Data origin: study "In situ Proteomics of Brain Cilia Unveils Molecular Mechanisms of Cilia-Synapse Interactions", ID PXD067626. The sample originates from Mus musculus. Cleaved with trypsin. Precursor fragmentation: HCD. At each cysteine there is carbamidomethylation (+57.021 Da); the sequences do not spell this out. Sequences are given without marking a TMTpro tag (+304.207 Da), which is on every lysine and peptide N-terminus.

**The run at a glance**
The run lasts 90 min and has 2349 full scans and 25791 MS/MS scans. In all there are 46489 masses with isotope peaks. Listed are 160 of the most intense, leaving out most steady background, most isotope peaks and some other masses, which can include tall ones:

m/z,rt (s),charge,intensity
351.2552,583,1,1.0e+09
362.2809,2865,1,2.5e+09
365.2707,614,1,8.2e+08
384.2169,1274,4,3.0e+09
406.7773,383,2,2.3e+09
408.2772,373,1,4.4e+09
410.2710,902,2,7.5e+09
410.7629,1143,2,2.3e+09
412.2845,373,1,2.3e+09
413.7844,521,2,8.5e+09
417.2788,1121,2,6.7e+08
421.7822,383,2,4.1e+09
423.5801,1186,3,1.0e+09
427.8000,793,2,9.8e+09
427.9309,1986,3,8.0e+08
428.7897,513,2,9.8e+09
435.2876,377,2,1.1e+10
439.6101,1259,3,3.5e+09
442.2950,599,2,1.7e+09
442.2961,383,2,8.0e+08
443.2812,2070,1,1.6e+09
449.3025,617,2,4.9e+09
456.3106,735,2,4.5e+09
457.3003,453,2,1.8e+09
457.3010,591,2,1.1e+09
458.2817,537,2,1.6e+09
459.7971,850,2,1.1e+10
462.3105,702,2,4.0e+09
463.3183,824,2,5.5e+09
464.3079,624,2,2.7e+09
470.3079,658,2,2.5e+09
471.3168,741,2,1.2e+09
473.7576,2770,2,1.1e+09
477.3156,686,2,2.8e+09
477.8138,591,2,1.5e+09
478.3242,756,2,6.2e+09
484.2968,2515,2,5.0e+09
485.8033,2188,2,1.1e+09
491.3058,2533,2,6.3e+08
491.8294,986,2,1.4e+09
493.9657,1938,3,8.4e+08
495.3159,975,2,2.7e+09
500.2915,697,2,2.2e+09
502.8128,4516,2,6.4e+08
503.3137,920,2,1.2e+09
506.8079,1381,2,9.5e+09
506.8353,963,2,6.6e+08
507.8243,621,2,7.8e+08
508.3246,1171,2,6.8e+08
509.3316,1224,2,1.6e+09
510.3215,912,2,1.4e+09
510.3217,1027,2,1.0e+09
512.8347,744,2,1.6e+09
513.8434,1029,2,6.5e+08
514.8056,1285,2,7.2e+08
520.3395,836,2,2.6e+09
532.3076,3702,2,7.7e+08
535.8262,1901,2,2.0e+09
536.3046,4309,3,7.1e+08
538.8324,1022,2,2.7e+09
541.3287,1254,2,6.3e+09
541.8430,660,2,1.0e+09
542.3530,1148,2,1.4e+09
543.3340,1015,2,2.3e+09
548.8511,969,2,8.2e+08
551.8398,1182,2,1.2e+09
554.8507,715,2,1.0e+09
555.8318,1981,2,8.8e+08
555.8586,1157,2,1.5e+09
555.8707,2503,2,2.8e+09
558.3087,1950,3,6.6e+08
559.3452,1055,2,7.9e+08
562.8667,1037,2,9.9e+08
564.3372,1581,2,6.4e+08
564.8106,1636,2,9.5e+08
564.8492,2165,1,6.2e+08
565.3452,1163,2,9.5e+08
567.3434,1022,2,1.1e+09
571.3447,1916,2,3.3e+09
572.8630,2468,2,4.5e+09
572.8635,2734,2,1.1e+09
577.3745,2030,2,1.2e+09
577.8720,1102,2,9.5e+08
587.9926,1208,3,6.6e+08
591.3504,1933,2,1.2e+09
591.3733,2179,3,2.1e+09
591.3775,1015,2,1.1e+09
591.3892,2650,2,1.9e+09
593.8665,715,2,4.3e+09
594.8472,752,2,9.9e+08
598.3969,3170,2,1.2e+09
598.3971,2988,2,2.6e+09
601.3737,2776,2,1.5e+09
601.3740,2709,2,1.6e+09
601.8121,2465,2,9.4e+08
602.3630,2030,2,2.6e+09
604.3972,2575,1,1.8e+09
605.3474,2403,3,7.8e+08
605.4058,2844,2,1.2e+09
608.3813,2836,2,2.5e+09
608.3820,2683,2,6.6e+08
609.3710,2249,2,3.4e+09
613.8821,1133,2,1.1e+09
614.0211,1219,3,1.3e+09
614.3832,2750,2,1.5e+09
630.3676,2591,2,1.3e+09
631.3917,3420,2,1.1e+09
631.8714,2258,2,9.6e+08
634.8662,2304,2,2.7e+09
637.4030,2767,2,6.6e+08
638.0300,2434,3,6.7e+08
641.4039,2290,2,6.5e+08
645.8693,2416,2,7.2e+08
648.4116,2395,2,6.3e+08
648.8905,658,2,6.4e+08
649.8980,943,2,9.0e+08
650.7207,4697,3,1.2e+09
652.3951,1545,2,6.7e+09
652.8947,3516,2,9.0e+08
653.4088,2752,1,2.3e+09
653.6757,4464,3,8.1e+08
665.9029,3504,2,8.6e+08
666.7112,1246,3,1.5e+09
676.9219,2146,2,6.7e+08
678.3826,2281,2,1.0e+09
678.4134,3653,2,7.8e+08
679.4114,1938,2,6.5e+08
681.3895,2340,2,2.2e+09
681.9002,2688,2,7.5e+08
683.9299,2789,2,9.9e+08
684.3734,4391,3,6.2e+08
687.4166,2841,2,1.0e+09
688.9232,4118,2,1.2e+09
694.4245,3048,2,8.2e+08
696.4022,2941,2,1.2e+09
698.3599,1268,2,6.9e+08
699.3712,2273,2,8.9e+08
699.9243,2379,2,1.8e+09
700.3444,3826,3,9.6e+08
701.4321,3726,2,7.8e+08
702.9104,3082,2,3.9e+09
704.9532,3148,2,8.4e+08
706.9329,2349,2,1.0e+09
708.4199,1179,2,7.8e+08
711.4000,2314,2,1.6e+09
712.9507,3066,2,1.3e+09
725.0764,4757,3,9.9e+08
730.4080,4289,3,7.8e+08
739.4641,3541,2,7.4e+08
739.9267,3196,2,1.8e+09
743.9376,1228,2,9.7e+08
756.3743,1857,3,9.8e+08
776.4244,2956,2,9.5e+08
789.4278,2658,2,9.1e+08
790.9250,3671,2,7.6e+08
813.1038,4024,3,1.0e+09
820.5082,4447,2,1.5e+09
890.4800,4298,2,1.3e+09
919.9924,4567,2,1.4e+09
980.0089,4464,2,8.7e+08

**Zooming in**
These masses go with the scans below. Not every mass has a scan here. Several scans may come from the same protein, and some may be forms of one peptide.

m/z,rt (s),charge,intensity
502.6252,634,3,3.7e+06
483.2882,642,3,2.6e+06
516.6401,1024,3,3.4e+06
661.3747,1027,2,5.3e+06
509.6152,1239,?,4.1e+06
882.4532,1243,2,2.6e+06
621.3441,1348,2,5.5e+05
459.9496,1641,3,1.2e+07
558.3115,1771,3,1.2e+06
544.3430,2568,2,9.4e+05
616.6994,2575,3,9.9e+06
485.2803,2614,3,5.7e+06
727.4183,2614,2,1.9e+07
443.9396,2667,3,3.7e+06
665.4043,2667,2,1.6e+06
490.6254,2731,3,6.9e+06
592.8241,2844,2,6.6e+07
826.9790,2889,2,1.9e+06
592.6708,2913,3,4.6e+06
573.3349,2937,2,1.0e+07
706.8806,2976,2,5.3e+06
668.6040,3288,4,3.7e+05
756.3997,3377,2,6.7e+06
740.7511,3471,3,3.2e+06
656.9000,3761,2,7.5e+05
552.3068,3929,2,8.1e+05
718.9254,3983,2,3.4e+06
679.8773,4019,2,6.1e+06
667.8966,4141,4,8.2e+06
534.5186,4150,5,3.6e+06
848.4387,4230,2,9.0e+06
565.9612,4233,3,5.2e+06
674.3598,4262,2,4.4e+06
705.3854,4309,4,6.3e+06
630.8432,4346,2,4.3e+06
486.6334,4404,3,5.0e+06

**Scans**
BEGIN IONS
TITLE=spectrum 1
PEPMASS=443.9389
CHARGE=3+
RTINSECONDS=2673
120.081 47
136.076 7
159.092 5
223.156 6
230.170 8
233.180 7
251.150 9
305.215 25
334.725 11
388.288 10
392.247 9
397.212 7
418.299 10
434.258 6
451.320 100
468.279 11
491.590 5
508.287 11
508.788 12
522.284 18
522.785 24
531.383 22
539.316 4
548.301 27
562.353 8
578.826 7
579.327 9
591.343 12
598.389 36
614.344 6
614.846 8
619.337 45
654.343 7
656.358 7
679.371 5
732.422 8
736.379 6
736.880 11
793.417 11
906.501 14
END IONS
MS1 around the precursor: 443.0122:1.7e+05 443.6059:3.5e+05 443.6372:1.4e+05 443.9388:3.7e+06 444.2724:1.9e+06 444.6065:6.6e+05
Fragment assignments:
451.320 y1
598.389 y2
548.301 b3
619.337 b4
732.422 b5
392.247 a1
591.343 a4
120.081 immonium F
305.215 cleaved tag
Best candidate: DAGALFK
How sure: 90%

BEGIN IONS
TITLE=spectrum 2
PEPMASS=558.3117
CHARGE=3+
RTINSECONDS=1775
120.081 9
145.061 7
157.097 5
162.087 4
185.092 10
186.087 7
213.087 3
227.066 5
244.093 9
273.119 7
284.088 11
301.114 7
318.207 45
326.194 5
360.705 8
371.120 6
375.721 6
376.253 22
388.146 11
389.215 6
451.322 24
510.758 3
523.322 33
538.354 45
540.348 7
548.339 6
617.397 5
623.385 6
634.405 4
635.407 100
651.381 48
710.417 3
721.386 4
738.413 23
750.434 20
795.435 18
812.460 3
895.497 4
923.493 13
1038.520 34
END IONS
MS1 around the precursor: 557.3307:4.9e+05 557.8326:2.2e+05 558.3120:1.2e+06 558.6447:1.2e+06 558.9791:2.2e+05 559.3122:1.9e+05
Fragment assignments:
451.322 y1
538.354 y2
635.407 y3
318.207 y3 2+
750.434 y4
375.721 y4 2+
376.253 b1
523.322 b2
651.381 b3
738.413 b4
795.435 b5
923.493 b6
1038.520 b7
617.397 y3-H2O
721.386 b4-NH3
623.385 a3
710.417 a4
895.497 a6
145.061 internal SG
157.097 internal PS-CO
185.092 internal PS
186.087 internal GQ
213.087 internal DP
244.093 internal QD
273.119 internal QSG
301.114 internal GQD
388.146 internal SGQD
120.081 immonium F
Best candidate: AFQSGQDPSK
How sure: 99%

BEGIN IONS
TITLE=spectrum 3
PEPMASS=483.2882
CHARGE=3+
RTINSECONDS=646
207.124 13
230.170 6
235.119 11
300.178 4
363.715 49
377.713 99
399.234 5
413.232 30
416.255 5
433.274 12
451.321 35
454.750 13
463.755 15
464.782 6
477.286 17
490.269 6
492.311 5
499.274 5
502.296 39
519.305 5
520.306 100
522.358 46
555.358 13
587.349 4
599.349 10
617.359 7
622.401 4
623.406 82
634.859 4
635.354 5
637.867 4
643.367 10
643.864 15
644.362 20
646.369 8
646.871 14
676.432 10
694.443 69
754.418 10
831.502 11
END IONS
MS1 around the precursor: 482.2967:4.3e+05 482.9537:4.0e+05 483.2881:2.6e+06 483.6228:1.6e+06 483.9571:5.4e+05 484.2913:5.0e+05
Fragment assignments:
451.321 y1
522.358 y2
623.406 y3
694.443 y4
831.502 y5
416.255 y5 2+
464.782 y6 2+
433.274 b2
520.306 b3
617.359 b4
754.418 b5
377.713 b5 2+
413.232 b6 2+
463.755 b7 2+
499.274 b8 2+
676.432 y4-H2O
502.296 b3-H2O
599.349 b4-H2O
454.750 b7-H2O 2+
490.269 b8-H2O 2+
492.311 a3
477.286 precursor-H2O 3+
207.124 internal PH-CO
235.119 internal PH
Best candidate: GASPHATAK
How sure: 99%

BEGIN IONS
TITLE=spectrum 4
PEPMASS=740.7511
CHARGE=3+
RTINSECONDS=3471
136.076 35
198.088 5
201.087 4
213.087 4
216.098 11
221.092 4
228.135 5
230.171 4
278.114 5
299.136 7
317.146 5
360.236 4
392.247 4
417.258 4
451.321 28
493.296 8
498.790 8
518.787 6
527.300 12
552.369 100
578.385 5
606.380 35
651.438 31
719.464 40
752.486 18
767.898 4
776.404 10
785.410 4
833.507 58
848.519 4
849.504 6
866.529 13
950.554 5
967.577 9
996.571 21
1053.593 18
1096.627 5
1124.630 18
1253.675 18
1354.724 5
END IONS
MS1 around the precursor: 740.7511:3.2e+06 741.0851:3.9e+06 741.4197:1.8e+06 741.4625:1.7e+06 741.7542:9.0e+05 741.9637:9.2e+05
Fragment assignments:
451.321 y1
552.369 y2
651.438 y3
752.486 y4
866.529 y5
967.577 y6
1096.627 y7
392.247 b1
493.296 b2
606.380 b3
719.464 b4
833.507 b5
996.571 b6
1053.593 b7
1124.630 b8
1253.675 b9
1354.724 b10
848.519 y5-H2O
849.504 y5-NH3
950.554 y6-NH3
578.385 a3
198.088 internal TN-H2O
201.087 internal AE
216.098 internal TN
221.092 internal YG
228.135 internal LN
278.114 internal NY
299.136 internal TNT-H2O
317.146 internal TNT
136.076 immonium Y
Best candidate: STLLNYGAETNTVTK
How sure: 99%

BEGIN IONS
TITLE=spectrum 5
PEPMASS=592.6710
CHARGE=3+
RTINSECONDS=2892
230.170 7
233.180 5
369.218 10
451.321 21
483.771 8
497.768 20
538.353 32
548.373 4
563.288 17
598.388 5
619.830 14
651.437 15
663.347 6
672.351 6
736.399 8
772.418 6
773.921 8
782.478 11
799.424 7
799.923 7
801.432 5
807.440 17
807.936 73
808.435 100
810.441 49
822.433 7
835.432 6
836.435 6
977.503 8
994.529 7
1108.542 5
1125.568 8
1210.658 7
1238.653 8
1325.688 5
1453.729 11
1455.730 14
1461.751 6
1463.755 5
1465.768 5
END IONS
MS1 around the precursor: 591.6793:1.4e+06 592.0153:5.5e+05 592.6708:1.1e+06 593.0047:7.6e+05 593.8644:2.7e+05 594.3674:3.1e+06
Fragment assignments:
451.321 y1
538.353 y2
651.437 y3
782.478 y4
369.218 b3 2+
994.529 b5
497.768 b5 2+
1125.568 b6
563.288 b6 2+
1238.653 b7
619.830 b7 2+
1325.688 b8
663.347 b8 2+
977.503 b5-NH3
1108.542 b6-NH3
1210.658 a7
Best candidate: RFEQEMLSK
How sure: 99%

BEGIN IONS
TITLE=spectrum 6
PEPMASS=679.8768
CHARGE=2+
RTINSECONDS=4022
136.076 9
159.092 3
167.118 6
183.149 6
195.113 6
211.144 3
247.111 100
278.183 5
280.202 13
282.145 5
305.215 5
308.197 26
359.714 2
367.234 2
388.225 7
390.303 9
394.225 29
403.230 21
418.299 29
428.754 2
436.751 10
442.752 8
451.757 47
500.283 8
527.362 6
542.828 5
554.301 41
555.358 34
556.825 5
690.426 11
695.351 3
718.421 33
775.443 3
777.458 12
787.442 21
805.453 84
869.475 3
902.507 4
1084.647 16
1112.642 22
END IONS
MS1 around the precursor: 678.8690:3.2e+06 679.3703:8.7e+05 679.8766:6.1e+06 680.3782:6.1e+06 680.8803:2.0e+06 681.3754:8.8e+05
Fragment assignments:
247.111 y2
554.301 y5
418.299 b1
555.358 b2
718.421 b3
805.453 b4
403.230 b4 2+
902.507 b5
451.757 b5 2+
500.283 b6 2+
1112.642 b7
556.825 b7 2+
787.442 b4-H2O
394.225 b4-H2O 2+
442.752 b5-H2O 2+
390.303 a1
527.362 a2
690.426 a3
777.458 a4
1084.647 a7
167.118 internal PP-CO
183.149 internal PL-CO
195.113 internal PP
211.144 internal PL
282.145 internal SPP
308.197 internal PPL
136.076 immonium Y
305.215 cleaved tag
Best candidate: IHYSPPLPM
How sure: 99%

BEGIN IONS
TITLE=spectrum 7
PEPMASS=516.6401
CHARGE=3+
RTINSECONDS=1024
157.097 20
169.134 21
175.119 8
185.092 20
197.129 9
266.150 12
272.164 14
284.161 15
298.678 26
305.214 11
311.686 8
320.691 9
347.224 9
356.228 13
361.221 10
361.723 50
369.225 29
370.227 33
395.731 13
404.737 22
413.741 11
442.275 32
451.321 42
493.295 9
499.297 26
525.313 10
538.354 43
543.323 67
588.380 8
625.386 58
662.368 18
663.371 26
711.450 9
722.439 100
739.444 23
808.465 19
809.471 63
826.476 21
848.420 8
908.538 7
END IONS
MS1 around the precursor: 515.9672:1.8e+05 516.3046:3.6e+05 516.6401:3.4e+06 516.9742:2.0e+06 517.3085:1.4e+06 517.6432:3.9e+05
Fragment assignments:
451.321 y1
538.354 y2
625.386 y3
722.439 y4
361.723 y4 2+
809.471 y5
908.538 y6
442.275 b1
543.323 b2
272.164 b2 2+
320.691 b3 2+
739.444 b4
370.227 b4 2+
826.476 b5
413.741 b5 2+
525.313 b2-H2O
311.686 b3-H2O 2+
361.221 b4-H2O 2+
808.465 b5-H2O
404.737 b5-H2O 2+
711.450 a4
157.097 internal SP-CO
169.134 internal PV-CO
185.092 internal SP
197.129 internal PV
266.150 internal PVS-H2O
284.161 internal PVS
305.214 cleaved tag
Best candidate: HTPVSPSSK
How sure: 99%

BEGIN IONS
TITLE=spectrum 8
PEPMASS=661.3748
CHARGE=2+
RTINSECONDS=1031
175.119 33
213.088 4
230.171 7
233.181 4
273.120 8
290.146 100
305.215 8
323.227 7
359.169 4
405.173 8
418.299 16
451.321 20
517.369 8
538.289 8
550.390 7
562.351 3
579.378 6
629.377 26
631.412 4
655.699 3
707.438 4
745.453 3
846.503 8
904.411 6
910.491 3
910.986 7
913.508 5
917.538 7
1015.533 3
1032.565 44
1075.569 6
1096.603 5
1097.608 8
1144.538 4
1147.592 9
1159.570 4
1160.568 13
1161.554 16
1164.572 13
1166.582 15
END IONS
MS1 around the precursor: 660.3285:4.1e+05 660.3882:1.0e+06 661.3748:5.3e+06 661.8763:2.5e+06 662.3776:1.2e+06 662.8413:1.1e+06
Fragment assignments: -
Best candidate: not identified

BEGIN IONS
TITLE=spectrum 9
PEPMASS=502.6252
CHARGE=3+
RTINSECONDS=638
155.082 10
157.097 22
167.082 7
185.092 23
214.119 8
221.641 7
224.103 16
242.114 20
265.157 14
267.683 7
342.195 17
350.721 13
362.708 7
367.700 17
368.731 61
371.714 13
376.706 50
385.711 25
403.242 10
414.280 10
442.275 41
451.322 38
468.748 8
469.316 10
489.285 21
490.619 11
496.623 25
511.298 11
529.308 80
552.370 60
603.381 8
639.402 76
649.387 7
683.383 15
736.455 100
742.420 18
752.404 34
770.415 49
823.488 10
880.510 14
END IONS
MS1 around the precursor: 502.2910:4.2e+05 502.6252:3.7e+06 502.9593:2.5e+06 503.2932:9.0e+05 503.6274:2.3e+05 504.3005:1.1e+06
Fragment assignments:
451.322 y1
552.370 y2
639.402 y3
736.455 y4
368.731 y4 2+
823.488 y5
880.510 y6
489.285 y7 2+
442.275 b1
221.641 b1 2+
529.308 b2
265.157 b2 2+
683.383 b4
342.195 b4 2+
770.415 b5
385.711 b5 2+
267.683 y2-H2O 2+
403.242 y5-H2O 2+
511.298 b2-H2O
752.404 b5-H2O
376.706 b5-H2O 2+
468.748 b7-H2O 2+
414.280 a1
742.420 a5
496.623 precursor-H2O 3+
155.082 internal PG
157.097 internal SP-CO
167.082 internal SP-H2O
185.092 internal SP
224.103 internal SPG-H2O
242.114 internal SPG
Best candidate: HSPGSPSTK
How sure: 99%

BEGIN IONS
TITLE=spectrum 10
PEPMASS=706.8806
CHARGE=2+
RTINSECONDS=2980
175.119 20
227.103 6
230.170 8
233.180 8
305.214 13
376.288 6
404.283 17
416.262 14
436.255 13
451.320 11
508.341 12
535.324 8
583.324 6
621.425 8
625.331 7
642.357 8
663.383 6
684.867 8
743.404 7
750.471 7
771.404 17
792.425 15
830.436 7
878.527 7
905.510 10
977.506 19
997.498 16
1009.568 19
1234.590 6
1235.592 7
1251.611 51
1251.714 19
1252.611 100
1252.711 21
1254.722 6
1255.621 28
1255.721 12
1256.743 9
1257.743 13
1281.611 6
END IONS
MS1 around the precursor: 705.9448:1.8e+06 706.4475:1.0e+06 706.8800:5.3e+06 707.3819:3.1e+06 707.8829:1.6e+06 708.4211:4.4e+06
Fragment assignments:
175.119 y1
416.262 y3
642.357 y5
743.404 y6
830.436 y7
977.506 y8
436.255 b1
583.324 b2
771.404 b4
997.498 b6
625.331 y5-NH3
305.214 cleaved tag
Best candidate: MFSTPELQR
How sure: 99%

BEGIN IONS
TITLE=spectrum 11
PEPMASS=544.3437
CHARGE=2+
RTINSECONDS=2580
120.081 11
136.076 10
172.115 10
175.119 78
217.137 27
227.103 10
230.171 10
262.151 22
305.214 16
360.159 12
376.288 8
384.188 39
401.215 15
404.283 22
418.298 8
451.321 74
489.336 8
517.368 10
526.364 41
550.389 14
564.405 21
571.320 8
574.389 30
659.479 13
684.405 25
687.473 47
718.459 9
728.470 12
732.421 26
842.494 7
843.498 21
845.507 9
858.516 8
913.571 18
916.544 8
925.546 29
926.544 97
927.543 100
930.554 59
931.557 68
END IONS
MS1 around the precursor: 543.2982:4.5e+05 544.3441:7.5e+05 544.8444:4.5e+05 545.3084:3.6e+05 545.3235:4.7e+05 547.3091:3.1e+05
Fragment assignments:
175.119 y1
401.215 y3
571.320 y5
684.405 y6
404.283 b1
517.368 b2
574.389 b3
687.473 b4
913.571 b6
384.188 y3-NH3
376.288 a1
659.479 a4
305.214 cleaved tag
Best candidate: VLGIPER
How sure: 95%

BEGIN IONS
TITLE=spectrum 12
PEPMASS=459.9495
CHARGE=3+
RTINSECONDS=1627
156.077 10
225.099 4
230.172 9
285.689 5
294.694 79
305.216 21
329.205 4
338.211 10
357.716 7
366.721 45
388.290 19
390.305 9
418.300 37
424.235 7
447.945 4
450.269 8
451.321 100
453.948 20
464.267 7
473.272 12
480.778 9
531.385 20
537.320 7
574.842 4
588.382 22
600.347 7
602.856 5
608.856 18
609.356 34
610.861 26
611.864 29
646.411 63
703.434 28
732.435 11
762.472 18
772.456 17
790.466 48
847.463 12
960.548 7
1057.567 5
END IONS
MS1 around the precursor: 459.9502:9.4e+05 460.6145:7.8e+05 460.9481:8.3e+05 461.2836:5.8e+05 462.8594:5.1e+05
Fragment assignments:
451.321 y1
588.382 y2
294.694 y2 2+
338.211 y3 2+
732.435 y4
366.721 y4 2+
847.463 y5
424.235 y5 2+
960.548 y6
480.778 y6 2+
418.300 b1
531.385 b2
646.411 b3
703.434 b4
790.466 b5
464.267 b6 2+
329.205 y3-H2O 2+
357.716 y4-H2O 2+
772.456 b5-H2O
390.305 a1
762.472 a5
453.948 precursor-H2O 3+
225.099 internal SH
305.216 cleaved tag
Best candidate: LIDGSHK
How sure: 99%

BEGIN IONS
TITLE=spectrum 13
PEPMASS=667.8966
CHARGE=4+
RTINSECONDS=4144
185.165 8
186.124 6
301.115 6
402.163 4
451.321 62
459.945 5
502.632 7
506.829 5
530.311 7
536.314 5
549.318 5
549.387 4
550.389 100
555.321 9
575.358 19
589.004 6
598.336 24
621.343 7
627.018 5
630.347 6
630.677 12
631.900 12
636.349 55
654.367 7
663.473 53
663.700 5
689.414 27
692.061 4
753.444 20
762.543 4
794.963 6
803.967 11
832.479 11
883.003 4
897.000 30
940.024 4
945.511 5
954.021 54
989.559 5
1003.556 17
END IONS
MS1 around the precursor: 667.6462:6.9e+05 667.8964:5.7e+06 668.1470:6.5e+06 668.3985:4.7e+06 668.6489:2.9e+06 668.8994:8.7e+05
Fragment assignments:
451.321 y1
550.389 y2
663.473 y3
762.543 y4
506.829 b6 2+
575.358 b7 2+
631.900 b8 2+
689.414 b9 2+
459.945 b9 3+
753.444 b10 2+
502.632 b10 3+
803.967 b11 2+
536.314 b11 3+
832.479 b12 2+
555.321 b12 3+
897.000 b13 2+
598.336 b13 3+
954.021 b14 2+
636.349 b14 3+
1003.556 b15 2+
794.963 b11-H2O 2+
945.511 b14-NH3 2+
301.115 internal GEN
402.163 internal DQTG
Best candidate: LERPVIHIDQTGENVIVK
How sure: 99%

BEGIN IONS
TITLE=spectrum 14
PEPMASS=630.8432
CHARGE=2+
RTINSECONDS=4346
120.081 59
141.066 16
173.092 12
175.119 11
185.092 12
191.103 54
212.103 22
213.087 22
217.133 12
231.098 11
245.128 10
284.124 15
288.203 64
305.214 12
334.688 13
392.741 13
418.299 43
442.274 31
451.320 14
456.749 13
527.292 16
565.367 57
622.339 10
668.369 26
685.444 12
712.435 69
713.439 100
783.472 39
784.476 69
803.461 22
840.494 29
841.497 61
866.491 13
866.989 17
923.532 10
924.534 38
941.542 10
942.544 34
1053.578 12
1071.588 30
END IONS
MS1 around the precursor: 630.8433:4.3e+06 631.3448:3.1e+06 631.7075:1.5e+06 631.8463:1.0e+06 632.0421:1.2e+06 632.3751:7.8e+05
Fragment assignments:
191.103 y2
418.299 b1
565.367 b2
712.435 b3
783.472 b4
840.494 b5
941.542 b6
173.092 y2-H2O
923.532 b6-H2O
120.081 immonium F
305.214 cleaved tag
Best candidate: IFFAGTETA
How sure: 99%

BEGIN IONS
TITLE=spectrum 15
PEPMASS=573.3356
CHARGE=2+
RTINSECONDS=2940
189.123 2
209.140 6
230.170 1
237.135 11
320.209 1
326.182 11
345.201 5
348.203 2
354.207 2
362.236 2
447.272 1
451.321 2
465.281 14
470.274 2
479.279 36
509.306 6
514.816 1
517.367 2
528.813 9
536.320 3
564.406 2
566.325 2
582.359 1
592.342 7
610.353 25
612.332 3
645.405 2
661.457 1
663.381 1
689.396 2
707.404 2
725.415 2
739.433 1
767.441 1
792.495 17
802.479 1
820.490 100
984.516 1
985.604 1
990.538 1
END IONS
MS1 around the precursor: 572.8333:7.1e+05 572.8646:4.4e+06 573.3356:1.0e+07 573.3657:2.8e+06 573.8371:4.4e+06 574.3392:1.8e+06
Fragment assignments:
189.123 y2
326.182 y3
536.320 y5
362.236 b1
509.306 b2
610.353 b3
707.404 b4
820.490 b5
479.279 b6 2+
528.813 b7 2+
592.342 b3-H2O
689.396 b4-H2O
802.479 b5-H2O
470.274 b6-H2O 2+
582.359 a3
792.495 a5
209.140 internal HV-CO
237.135 internal HV
348.203 internal PLH
447.272 internal PLHV
Best candidate: GFTPLHVA
How sure: 99%

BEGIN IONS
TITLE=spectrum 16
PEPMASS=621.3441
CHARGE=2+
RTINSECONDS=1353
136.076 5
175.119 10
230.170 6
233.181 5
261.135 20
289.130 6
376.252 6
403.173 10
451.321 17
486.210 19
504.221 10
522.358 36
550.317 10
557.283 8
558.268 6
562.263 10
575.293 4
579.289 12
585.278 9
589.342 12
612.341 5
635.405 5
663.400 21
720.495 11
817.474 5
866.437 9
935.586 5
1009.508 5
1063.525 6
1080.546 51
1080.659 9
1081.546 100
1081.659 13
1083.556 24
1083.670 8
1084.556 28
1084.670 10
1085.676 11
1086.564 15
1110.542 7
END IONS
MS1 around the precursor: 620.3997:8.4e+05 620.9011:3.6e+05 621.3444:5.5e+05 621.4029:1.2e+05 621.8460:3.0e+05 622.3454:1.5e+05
Fragment assignments:
175.119 y1
579.289 y5
866.437 y8
376.252 b1
550.317 b3
663.400 b4
817.474 b6
562.263 y5-NH3
635.405 a4
612.341 precursor-H2O 2+
136.076 immonium Y
Best candidate: ASSIPGYSR
How sure: 99%

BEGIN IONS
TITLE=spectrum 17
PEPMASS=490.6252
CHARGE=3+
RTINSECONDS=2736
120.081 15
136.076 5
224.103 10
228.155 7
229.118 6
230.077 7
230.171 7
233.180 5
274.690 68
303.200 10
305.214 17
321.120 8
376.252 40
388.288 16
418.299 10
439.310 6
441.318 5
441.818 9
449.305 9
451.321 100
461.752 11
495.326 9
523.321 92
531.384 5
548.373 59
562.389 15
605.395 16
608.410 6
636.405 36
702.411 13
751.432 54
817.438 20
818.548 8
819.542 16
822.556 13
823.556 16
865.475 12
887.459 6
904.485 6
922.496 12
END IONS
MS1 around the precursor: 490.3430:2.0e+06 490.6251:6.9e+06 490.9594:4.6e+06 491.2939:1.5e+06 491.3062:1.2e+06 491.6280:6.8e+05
Fragment assignments:
451.321 y1
548.373 y2
274.690 y2 2+
605.395 y3
303.200 y3 2+
376.252 b1
523.321 b2
636.405 b3
751.432 b4
865.475 b5
922.496 b6
702.411 y4-NH3
817.438 y5-NH3
904.485 b6-H2O
495.326 a2
608.410 a3
229.118 internal LD
230.077 internal DN
120.081 immonium F
305.214 cleaved tag
Best candidate: AFLDNGPK
How sure: 99%

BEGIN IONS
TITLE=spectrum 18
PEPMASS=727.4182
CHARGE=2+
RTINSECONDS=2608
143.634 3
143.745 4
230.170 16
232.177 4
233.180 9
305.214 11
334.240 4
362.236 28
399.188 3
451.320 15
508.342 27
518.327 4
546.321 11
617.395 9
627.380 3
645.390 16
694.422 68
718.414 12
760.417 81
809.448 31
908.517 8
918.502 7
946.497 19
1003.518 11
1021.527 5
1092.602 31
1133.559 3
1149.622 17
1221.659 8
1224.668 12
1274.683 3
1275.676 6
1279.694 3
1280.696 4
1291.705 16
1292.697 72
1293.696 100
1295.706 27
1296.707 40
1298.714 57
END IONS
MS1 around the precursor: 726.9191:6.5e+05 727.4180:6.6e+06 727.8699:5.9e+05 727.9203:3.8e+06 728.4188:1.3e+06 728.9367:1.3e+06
Fragment assignments:
451.320 y1
508.342 y2
694.422 y3
809.448 y4
908.517 y5
1092.602 y7
362.236 b1
546.321 b3
645.390 b4
760.417 b5
946.497 b6
1003.518 b7
627.380 b4-H2O
334.240 a1
518.327 a3
617.395 a4
918.502 a6
718.414 precursor-H2O 2+
399.188 internal PSVD
305.214 cleaved tag
Best candidate: GPSVDWGK
How sure: 99%

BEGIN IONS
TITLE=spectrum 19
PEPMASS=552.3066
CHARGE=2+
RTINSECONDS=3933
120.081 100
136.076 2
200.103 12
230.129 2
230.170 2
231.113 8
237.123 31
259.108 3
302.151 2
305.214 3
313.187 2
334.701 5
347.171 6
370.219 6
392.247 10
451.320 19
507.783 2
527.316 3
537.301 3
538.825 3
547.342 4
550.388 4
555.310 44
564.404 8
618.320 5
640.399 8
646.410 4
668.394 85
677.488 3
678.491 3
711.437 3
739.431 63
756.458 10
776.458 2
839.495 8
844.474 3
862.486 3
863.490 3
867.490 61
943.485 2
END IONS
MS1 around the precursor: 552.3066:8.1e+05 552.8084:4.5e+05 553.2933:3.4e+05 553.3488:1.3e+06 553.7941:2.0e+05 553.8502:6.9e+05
Fragment assignments:
237.123 y2
392.247 b1
555.310 b2
668.394 b3
739.431 b4
867.490 b5
347.171 y3-H2O
537.301 b2-H2O
527.316 a2
640.399 a3
711.437 a4
839.495 a5
200.103 internal AQ
313.187 internal LAQ
120.081 immonium F
136.076 immonium Y
305.214 cleaved tag
Best candidate: SYLAQFA
How sure: 95%

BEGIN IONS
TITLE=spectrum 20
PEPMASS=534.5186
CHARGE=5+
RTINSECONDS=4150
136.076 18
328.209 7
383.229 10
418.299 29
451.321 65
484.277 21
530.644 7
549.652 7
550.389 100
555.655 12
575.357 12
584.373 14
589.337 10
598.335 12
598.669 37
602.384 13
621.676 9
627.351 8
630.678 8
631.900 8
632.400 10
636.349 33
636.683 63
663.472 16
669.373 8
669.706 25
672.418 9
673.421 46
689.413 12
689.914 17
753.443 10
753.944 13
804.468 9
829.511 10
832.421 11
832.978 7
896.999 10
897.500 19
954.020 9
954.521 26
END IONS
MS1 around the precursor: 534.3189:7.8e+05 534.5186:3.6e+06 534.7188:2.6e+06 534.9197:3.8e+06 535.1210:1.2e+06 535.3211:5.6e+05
Same neutral mass as scan 13, at another charge and at about the same time. The peaks in common include scan 13's b10 2+, b13 2+, b13 3+, b14 2+, b14 3+, y1, y2 and y3.
Fragment assignments:
451.321 y1
550.389 y2
663.472 y3
418.299 b1
575.357 b7 2+
631.900 b8 2+
689.413 b9 2+
753.443 b10 2+
896.999 b13 2+
598.335 b13 3+
954.020 b14 2+
636.349 b14 3+
669.373 b15 3+
632.400 b8 2+ 13C
636.683 b14 3+ 13C
689.914 b9 2+ 13C
753.944 b10 2+ 13C
897.500 b13 2+ 13C
Best candidate: LERPVIHIDQTGENVIVK
How sure: 99%

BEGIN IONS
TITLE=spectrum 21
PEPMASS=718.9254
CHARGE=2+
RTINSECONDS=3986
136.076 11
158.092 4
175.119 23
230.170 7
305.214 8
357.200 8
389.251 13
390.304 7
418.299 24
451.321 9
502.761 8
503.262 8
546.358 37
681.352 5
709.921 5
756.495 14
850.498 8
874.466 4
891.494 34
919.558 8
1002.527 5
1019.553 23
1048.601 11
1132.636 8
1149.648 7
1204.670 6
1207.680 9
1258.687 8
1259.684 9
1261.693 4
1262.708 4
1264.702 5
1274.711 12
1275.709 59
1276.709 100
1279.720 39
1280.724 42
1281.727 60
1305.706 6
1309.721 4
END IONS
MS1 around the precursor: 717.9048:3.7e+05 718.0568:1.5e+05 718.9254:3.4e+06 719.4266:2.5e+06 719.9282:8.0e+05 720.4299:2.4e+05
Fragment assignments:
175.119 y1
389.251 y3
681.352 y5
891.494 y7
1019.553 y8
418.299 b1
546.358 b2
756.495 b4
919.558 b5
1048.601 b6
1149.648 b7
158.092 y1-NH3
874.466 y7-NH3
1002.527 y8-NH3
390.304 a1
709.921 precursor-H2O 2+
136.076 immonium Y
305.214 cleaved tag
Best candidate: LQPLYETLR
How sure: 99%

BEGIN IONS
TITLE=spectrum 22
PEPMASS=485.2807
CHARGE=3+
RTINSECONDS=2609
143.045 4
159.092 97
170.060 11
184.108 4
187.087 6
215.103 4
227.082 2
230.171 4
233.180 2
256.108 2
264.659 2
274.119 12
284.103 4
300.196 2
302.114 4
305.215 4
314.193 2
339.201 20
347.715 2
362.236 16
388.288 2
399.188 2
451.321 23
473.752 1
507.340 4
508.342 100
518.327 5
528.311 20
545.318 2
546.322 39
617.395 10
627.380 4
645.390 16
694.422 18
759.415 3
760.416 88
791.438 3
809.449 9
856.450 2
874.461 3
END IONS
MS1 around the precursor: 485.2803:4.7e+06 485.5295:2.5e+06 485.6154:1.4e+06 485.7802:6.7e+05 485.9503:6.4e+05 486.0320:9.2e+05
Same neutral mass as scan 18, at another charge and at about the same time. Recurring here: scan 18's b1, b3, b4, b5, y1, y2, y3 and y4.
Fragment assignments:
451.321 y1
508.342 y2
694.422 y3
347.715 y3 2+
809.449 y4
362.236 b1
546.322 b3
645.390 b4
760.416 b5
339.201 y3-NH3 2+
791.438 y4-H2O
528.311 b3-H2O
627.380 b4-H2O
518.327 a3
617.395 a4
215.103 internal VD
274.119 internal DW-CO
302.114 internal DW
399.188 internal PSVD
159.092 immonium W
305.215 cleaved tag
Best candidate: GPSVDWGK
How sure: 99%

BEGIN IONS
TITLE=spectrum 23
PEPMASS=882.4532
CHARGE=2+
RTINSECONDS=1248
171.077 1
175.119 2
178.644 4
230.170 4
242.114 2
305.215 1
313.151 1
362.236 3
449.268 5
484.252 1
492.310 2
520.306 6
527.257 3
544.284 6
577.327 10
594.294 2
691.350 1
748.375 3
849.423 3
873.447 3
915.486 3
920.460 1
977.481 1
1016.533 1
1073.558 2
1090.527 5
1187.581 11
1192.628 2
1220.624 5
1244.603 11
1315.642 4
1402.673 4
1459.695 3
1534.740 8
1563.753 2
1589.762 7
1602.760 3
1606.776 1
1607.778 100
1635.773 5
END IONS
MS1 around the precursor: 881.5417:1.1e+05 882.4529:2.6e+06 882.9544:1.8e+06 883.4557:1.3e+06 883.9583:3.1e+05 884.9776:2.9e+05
Fragment assignments: -
Best candidate: unidentified

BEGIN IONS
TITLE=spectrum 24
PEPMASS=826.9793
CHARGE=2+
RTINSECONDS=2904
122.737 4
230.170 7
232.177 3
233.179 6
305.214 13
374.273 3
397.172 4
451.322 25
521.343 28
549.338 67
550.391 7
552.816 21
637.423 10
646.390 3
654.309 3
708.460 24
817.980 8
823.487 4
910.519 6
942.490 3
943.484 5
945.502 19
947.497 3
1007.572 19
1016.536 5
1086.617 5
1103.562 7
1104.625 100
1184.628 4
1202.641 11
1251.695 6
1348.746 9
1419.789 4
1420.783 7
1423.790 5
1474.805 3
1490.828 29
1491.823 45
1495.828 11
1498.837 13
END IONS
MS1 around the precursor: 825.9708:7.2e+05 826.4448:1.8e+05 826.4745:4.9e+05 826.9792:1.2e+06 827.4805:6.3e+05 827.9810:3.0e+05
Fragment assignments:
451.322 y1
550.391 y2
637.423 y3
708.460 y4
823.487 y5
910.519 y6
1007.572 y7
1104.625 y8
552.816 y8 2+
1251.695 y9
549.338 b2
646.390 b3
945.502 b6
1016.536 b7
1202.641 b9
1086.617 y8-H2O
1184.628 b9-H2O
374.273 a1
521.343 a2
817.980 precursor-H2O 2+
397.172 internal PPSD
305.214 cleaved tag
Best candidate: PFPPSDASVK
How sure: 99%

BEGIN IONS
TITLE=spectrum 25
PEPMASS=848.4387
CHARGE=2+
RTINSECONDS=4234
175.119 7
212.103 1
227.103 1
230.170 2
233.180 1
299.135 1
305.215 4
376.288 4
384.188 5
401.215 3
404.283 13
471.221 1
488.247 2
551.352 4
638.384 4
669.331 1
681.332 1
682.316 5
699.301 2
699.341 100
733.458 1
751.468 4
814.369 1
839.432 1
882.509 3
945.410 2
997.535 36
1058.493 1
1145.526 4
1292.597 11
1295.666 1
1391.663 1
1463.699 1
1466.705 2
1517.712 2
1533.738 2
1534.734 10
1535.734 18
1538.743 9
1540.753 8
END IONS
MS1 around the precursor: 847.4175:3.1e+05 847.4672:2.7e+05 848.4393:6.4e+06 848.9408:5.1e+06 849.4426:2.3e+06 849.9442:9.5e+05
Fragment assignments:
175.119 y1
401.215 y3
488.247 y4
699.341 y6
814.369 y7
945.410 y8
1058.493 y9
1145.526 y10
1292.597 y11
404.283 b1
551.352 b2
638.384 b3
751.468 b4
882.509 b5
997.535 b6
1295.666 b9
384.188 y3-NH3
471.221 y4-NH3
681.332 y6-H2O
682.316 y6-NH3
733.458 b4-H2O
376.288 a1
839.432 precursor-H2O 2+
212.103 internal PN
227.103 internal PE
299.135 internal PNS
305.215 cleaved tag
Best candidate: VFSLMDPNSPER
How sure: 99%

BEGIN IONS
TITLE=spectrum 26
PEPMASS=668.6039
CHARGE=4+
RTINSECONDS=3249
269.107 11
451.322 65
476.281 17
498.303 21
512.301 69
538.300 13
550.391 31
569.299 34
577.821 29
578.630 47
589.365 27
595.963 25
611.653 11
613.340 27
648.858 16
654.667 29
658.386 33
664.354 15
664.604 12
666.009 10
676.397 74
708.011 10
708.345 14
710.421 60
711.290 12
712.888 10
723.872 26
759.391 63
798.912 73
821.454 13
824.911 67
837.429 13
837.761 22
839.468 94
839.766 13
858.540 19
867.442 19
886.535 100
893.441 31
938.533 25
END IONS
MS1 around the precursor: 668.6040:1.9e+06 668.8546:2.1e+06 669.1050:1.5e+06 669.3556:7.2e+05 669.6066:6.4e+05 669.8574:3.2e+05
Fragment assignments:
451.322 y1
550.391 y2
710.421 y3
839.468 y4
938.533 y5
538.300 y6 2+
723.872 y10 2+
759.391 y11 2+
824.911 y12 2+
893.441 y13 2+
595.963 y13 3+
666.009 y15 3+
476.281 b2
589.365 b3
676.397 b4
886.535 b6
512.301 b7 2+
577.821 b8 2+
613.340 b9 2+
648.858 b10 2+
712.888 b11 2+
798.912 b13 2+
867.442 b14 2+
578.630 b14 3+
611.653 b15 3+
654.667 b16 3+
708.011 b17 3+
821.454 y4-H2O
658.386 b4-H2O
858.540 a6
664.354 precursor-NH3 4+
269.107 internal HM
664.604 precursor-NH3 4+ 13C
708.345 b17 3+ 13C
Best candidate: NGLSPLHMAAQGDHVECVK
How sure: 99%

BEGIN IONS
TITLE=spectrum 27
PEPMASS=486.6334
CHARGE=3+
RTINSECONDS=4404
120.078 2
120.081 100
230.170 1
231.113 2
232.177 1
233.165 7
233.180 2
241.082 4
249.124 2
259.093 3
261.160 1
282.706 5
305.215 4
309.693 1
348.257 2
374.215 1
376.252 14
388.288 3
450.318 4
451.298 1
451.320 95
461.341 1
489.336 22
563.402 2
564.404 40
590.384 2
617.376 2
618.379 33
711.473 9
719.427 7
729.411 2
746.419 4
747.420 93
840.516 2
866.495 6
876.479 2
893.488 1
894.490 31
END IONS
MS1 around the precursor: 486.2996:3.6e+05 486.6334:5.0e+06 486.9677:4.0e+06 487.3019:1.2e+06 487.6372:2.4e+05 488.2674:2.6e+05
Fragment assignments:
451.320 y1
564.404 y2
282.706 y2 2+
711.473 y3
840.516 y4
489.336 b2
618.379 b3
747.420 b4
894.490 b5
729.411 b4-H2O
876.479 b5-H2O
461.341 a2
590.384 a3
719.427 a4
866.495 a5
233.165 internal FL-CO
241.082 internal EE-H2O
259.093 internal EE
261.160 internal FL
120.081 immonium F
305.215 cleaved tag
Best candidate: LAEEFLK
How sure: 90%

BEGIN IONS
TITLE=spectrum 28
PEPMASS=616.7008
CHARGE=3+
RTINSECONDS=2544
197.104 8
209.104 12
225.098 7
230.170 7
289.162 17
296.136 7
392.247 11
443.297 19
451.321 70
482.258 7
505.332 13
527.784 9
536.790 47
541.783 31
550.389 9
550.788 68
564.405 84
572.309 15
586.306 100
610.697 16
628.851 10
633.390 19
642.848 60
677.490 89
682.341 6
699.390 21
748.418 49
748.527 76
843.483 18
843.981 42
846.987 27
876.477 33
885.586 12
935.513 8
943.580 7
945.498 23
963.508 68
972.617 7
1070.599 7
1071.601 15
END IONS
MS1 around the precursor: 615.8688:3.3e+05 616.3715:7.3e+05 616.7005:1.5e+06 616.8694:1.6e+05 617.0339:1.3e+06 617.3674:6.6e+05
Fragment assignments:
451.321 y1
564.405 y2
677.490 y3
748.527 y4
885.586 y5
443.297 y5 2+
972.617 y6
392.247 b1
505.332 b2
633.390 b3
748.418 b4
876.477 b5
963.508 b6
550.788 b7 2+
586.306 b8 2+
642.848 b9 2+
699.390 b10 2+
945.498 b6-H2O
541.783 b7-H2O 2+
935.513 a6
610.697 precursor-H2O 3+
197.104 internal SH-CO
209.104 internal HA
225.098 internal SH
296.136 internal SHA
Best candidate: SLQDQSHALLK
How sure: 99%

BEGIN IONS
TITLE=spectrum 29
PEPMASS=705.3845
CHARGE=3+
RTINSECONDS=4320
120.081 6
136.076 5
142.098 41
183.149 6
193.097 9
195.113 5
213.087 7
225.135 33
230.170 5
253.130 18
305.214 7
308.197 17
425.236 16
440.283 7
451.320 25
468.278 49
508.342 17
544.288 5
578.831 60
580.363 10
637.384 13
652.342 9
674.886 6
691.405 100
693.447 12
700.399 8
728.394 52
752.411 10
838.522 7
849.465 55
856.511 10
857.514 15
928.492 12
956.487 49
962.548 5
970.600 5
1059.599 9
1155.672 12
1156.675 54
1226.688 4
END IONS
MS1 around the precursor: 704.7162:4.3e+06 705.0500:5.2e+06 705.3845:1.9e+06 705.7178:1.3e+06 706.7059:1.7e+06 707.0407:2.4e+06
Fragment assignments: -
Best candidate: no reliable match

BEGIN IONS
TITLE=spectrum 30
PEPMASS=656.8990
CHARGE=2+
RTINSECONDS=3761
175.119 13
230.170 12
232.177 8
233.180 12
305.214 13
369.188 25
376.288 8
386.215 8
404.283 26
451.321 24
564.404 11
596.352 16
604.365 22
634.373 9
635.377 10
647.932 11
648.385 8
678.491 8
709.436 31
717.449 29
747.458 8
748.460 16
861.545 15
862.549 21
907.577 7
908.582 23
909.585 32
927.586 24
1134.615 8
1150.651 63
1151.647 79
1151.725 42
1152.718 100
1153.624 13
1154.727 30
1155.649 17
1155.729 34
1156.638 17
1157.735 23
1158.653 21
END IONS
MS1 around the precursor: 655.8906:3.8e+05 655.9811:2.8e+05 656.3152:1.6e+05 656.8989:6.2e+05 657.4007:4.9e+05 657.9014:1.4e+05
Fragment assignments:
175.119 y1
386.215 y3
596.352 y5
709.436 y6
604.365 b3
717.449 b4
927.586 b6
369.188 y3-NH3
648.385 precursor-NH3 2+
305.214 cleaved tag
Best candidate: GLELPLPNR
How sure: 98%

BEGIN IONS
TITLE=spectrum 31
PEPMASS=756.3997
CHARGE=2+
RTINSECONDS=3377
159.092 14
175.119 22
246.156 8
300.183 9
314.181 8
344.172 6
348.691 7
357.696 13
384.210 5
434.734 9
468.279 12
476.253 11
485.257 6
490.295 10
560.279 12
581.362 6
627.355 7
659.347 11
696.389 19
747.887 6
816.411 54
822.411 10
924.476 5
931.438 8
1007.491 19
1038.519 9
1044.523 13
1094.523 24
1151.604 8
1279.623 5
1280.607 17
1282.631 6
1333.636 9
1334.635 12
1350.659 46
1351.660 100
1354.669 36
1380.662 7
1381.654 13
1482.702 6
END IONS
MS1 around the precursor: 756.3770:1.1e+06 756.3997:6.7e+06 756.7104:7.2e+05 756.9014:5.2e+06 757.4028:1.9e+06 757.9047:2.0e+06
Fragment assignments:
175.119 y1
816.411 y6
931.438 y7
1044.523 y8
468.279 b1
581.362 b2
696.389 b3
924.476 b5
1038.519 b6
1151.604 b7
344.172 y2-NH3
747.887 precursor-NH3 2+
159.092 immonium W
Best candidate: YLDNNNLWR
How sure: 99%

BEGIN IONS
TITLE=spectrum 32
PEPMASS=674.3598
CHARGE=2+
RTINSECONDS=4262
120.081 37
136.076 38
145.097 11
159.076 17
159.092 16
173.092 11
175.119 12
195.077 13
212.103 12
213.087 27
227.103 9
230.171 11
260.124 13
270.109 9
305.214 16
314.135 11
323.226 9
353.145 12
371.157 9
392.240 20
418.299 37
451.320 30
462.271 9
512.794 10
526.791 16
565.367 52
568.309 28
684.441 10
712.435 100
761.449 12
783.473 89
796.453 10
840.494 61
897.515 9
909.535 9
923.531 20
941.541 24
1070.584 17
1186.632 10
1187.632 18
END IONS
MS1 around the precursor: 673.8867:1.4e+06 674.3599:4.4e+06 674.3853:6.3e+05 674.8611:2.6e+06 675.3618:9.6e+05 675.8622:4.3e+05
Relative to scan 14, this peptide measures about 87.03 Da heavier. The peaks in common include that scan's b1, b2, b3, b4, b5 and b6.
Fragment assignments:
418.299 b1
565.367 b2
712.435 b3
783.473 b4
840.494 b5
941.541 b6
1070.584 b7
159.076 y2-H2O
260.124 y3-H2O
923.531 b6-H2O
684.441 a3
145.097 internal TA-CO
173.092 internal TA
120.081 immonium F
305.214 cleaved tag
Best candidate: IFFAGTETAS
How sure: 99%

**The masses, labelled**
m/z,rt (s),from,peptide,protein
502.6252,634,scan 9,HSPGSPSTK,Ank2
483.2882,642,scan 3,GASPHATAK,Ank2
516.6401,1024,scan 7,HTPVSPSSK,Ank2
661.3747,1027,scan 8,unknown,-
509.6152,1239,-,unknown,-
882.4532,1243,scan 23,unknown,-
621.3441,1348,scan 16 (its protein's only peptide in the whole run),ASSIPGYSR,Xpo4 (rests on one peptide)
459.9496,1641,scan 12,LIDGSHK,Gstm1 (or a close relative)
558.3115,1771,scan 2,AFQSGQDPSK,Ank2
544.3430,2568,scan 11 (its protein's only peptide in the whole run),VLGIPER,Rpgr (rests on one peptide)
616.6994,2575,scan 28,SLQDQSHALLK,Ank2
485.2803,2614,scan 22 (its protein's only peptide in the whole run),GPSVDWGK,Ugp2 (rests on one peptide)
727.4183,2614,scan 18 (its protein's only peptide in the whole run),GPSVDWGK,Ugp2 (rests on one peptide)
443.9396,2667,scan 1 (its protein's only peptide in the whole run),DAGALFK,Casp7 (rests on one peptide)
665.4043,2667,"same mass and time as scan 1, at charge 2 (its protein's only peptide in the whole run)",DAGALFK,Casp7 (rests on one peptide)
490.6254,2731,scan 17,AFLDNGPK,Eif4g2
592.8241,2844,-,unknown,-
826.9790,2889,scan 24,PFPPSDASVK,Ank2
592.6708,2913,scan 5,RFEQEMLSK,Slk
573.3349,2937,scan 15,GFTPLHVA,Ank2 (or a close relative)
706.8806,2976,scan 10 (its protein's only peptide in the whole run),MFSTPELQR,Ube3b (rests on one peptide)
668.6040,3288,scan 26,NGLSPLHMAAQGDHVECVK,Ank2
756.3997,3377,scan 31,YLDNNNLWR,Maob
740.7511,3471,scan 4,STLLNYGAETNTVTK,Ank2
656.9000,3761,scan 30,GLELPLPNR,Ank2
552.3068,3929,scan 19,SYLAQFA,Eif4g2
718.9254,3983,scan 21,LQPLYETLR,Dst
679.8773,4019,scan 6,IHYSPPLPM,Maob
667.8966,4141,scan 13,LERPVIHIDQTGENVIVK,Maob
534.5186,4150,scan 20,LERPVIHIDQTGENVIVK,Maob
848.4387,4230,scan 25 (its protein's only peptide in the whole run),VFSLMDPNSPER,Get4 (rests on one peptide)
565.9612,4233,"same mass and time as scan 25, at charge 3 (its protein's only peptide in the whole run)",VFSLMDPNSPER,Get4 (rests on one peptide)
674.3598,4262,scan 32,IFFAGTETAS,Maob
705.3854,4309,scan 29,unknown,-
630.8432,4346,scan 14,IFFAGTETA,Maob
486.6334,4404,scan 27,LAEEFLK,Dst

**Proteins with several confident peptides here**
- Scans 2, 3, 4, 7, 9, 15, 24, 26, 28 and 30: 10 peptides of Ankyrin-2 (Ank2, Q8C8R3). These scans cover residues 331-349, 563-570, 619-627, 646-660, 1803-1811, 1838-1846, 1956-1965, 2340-2349, 2367-2375 and 3561-3571 of its 3898 residues. 1 of the peptides could also come from a close relative.
- Scans 6, 13, 14, 20, 31 and 32: 5 peptides of Amine oxidase [flavin-containing] B (Maob, Q8BW75). These scans cover residues 112-120, 231-248, 272-280 and 421-430 of its 520 residues.
- Scans 17 and 19: 2 peptides of Eukaryotic translation initiation factor 4 gamma 2 (Eif4g2, Q62448). These scans cover residues 314-321 and 640-646 of its 906 residues.
- Scans 21 and 27: 2 peptides of Dystonin (Dst, Q91ZU6). These scans cover residues 3381-3387 and 5920-5928 of its 7393 residues.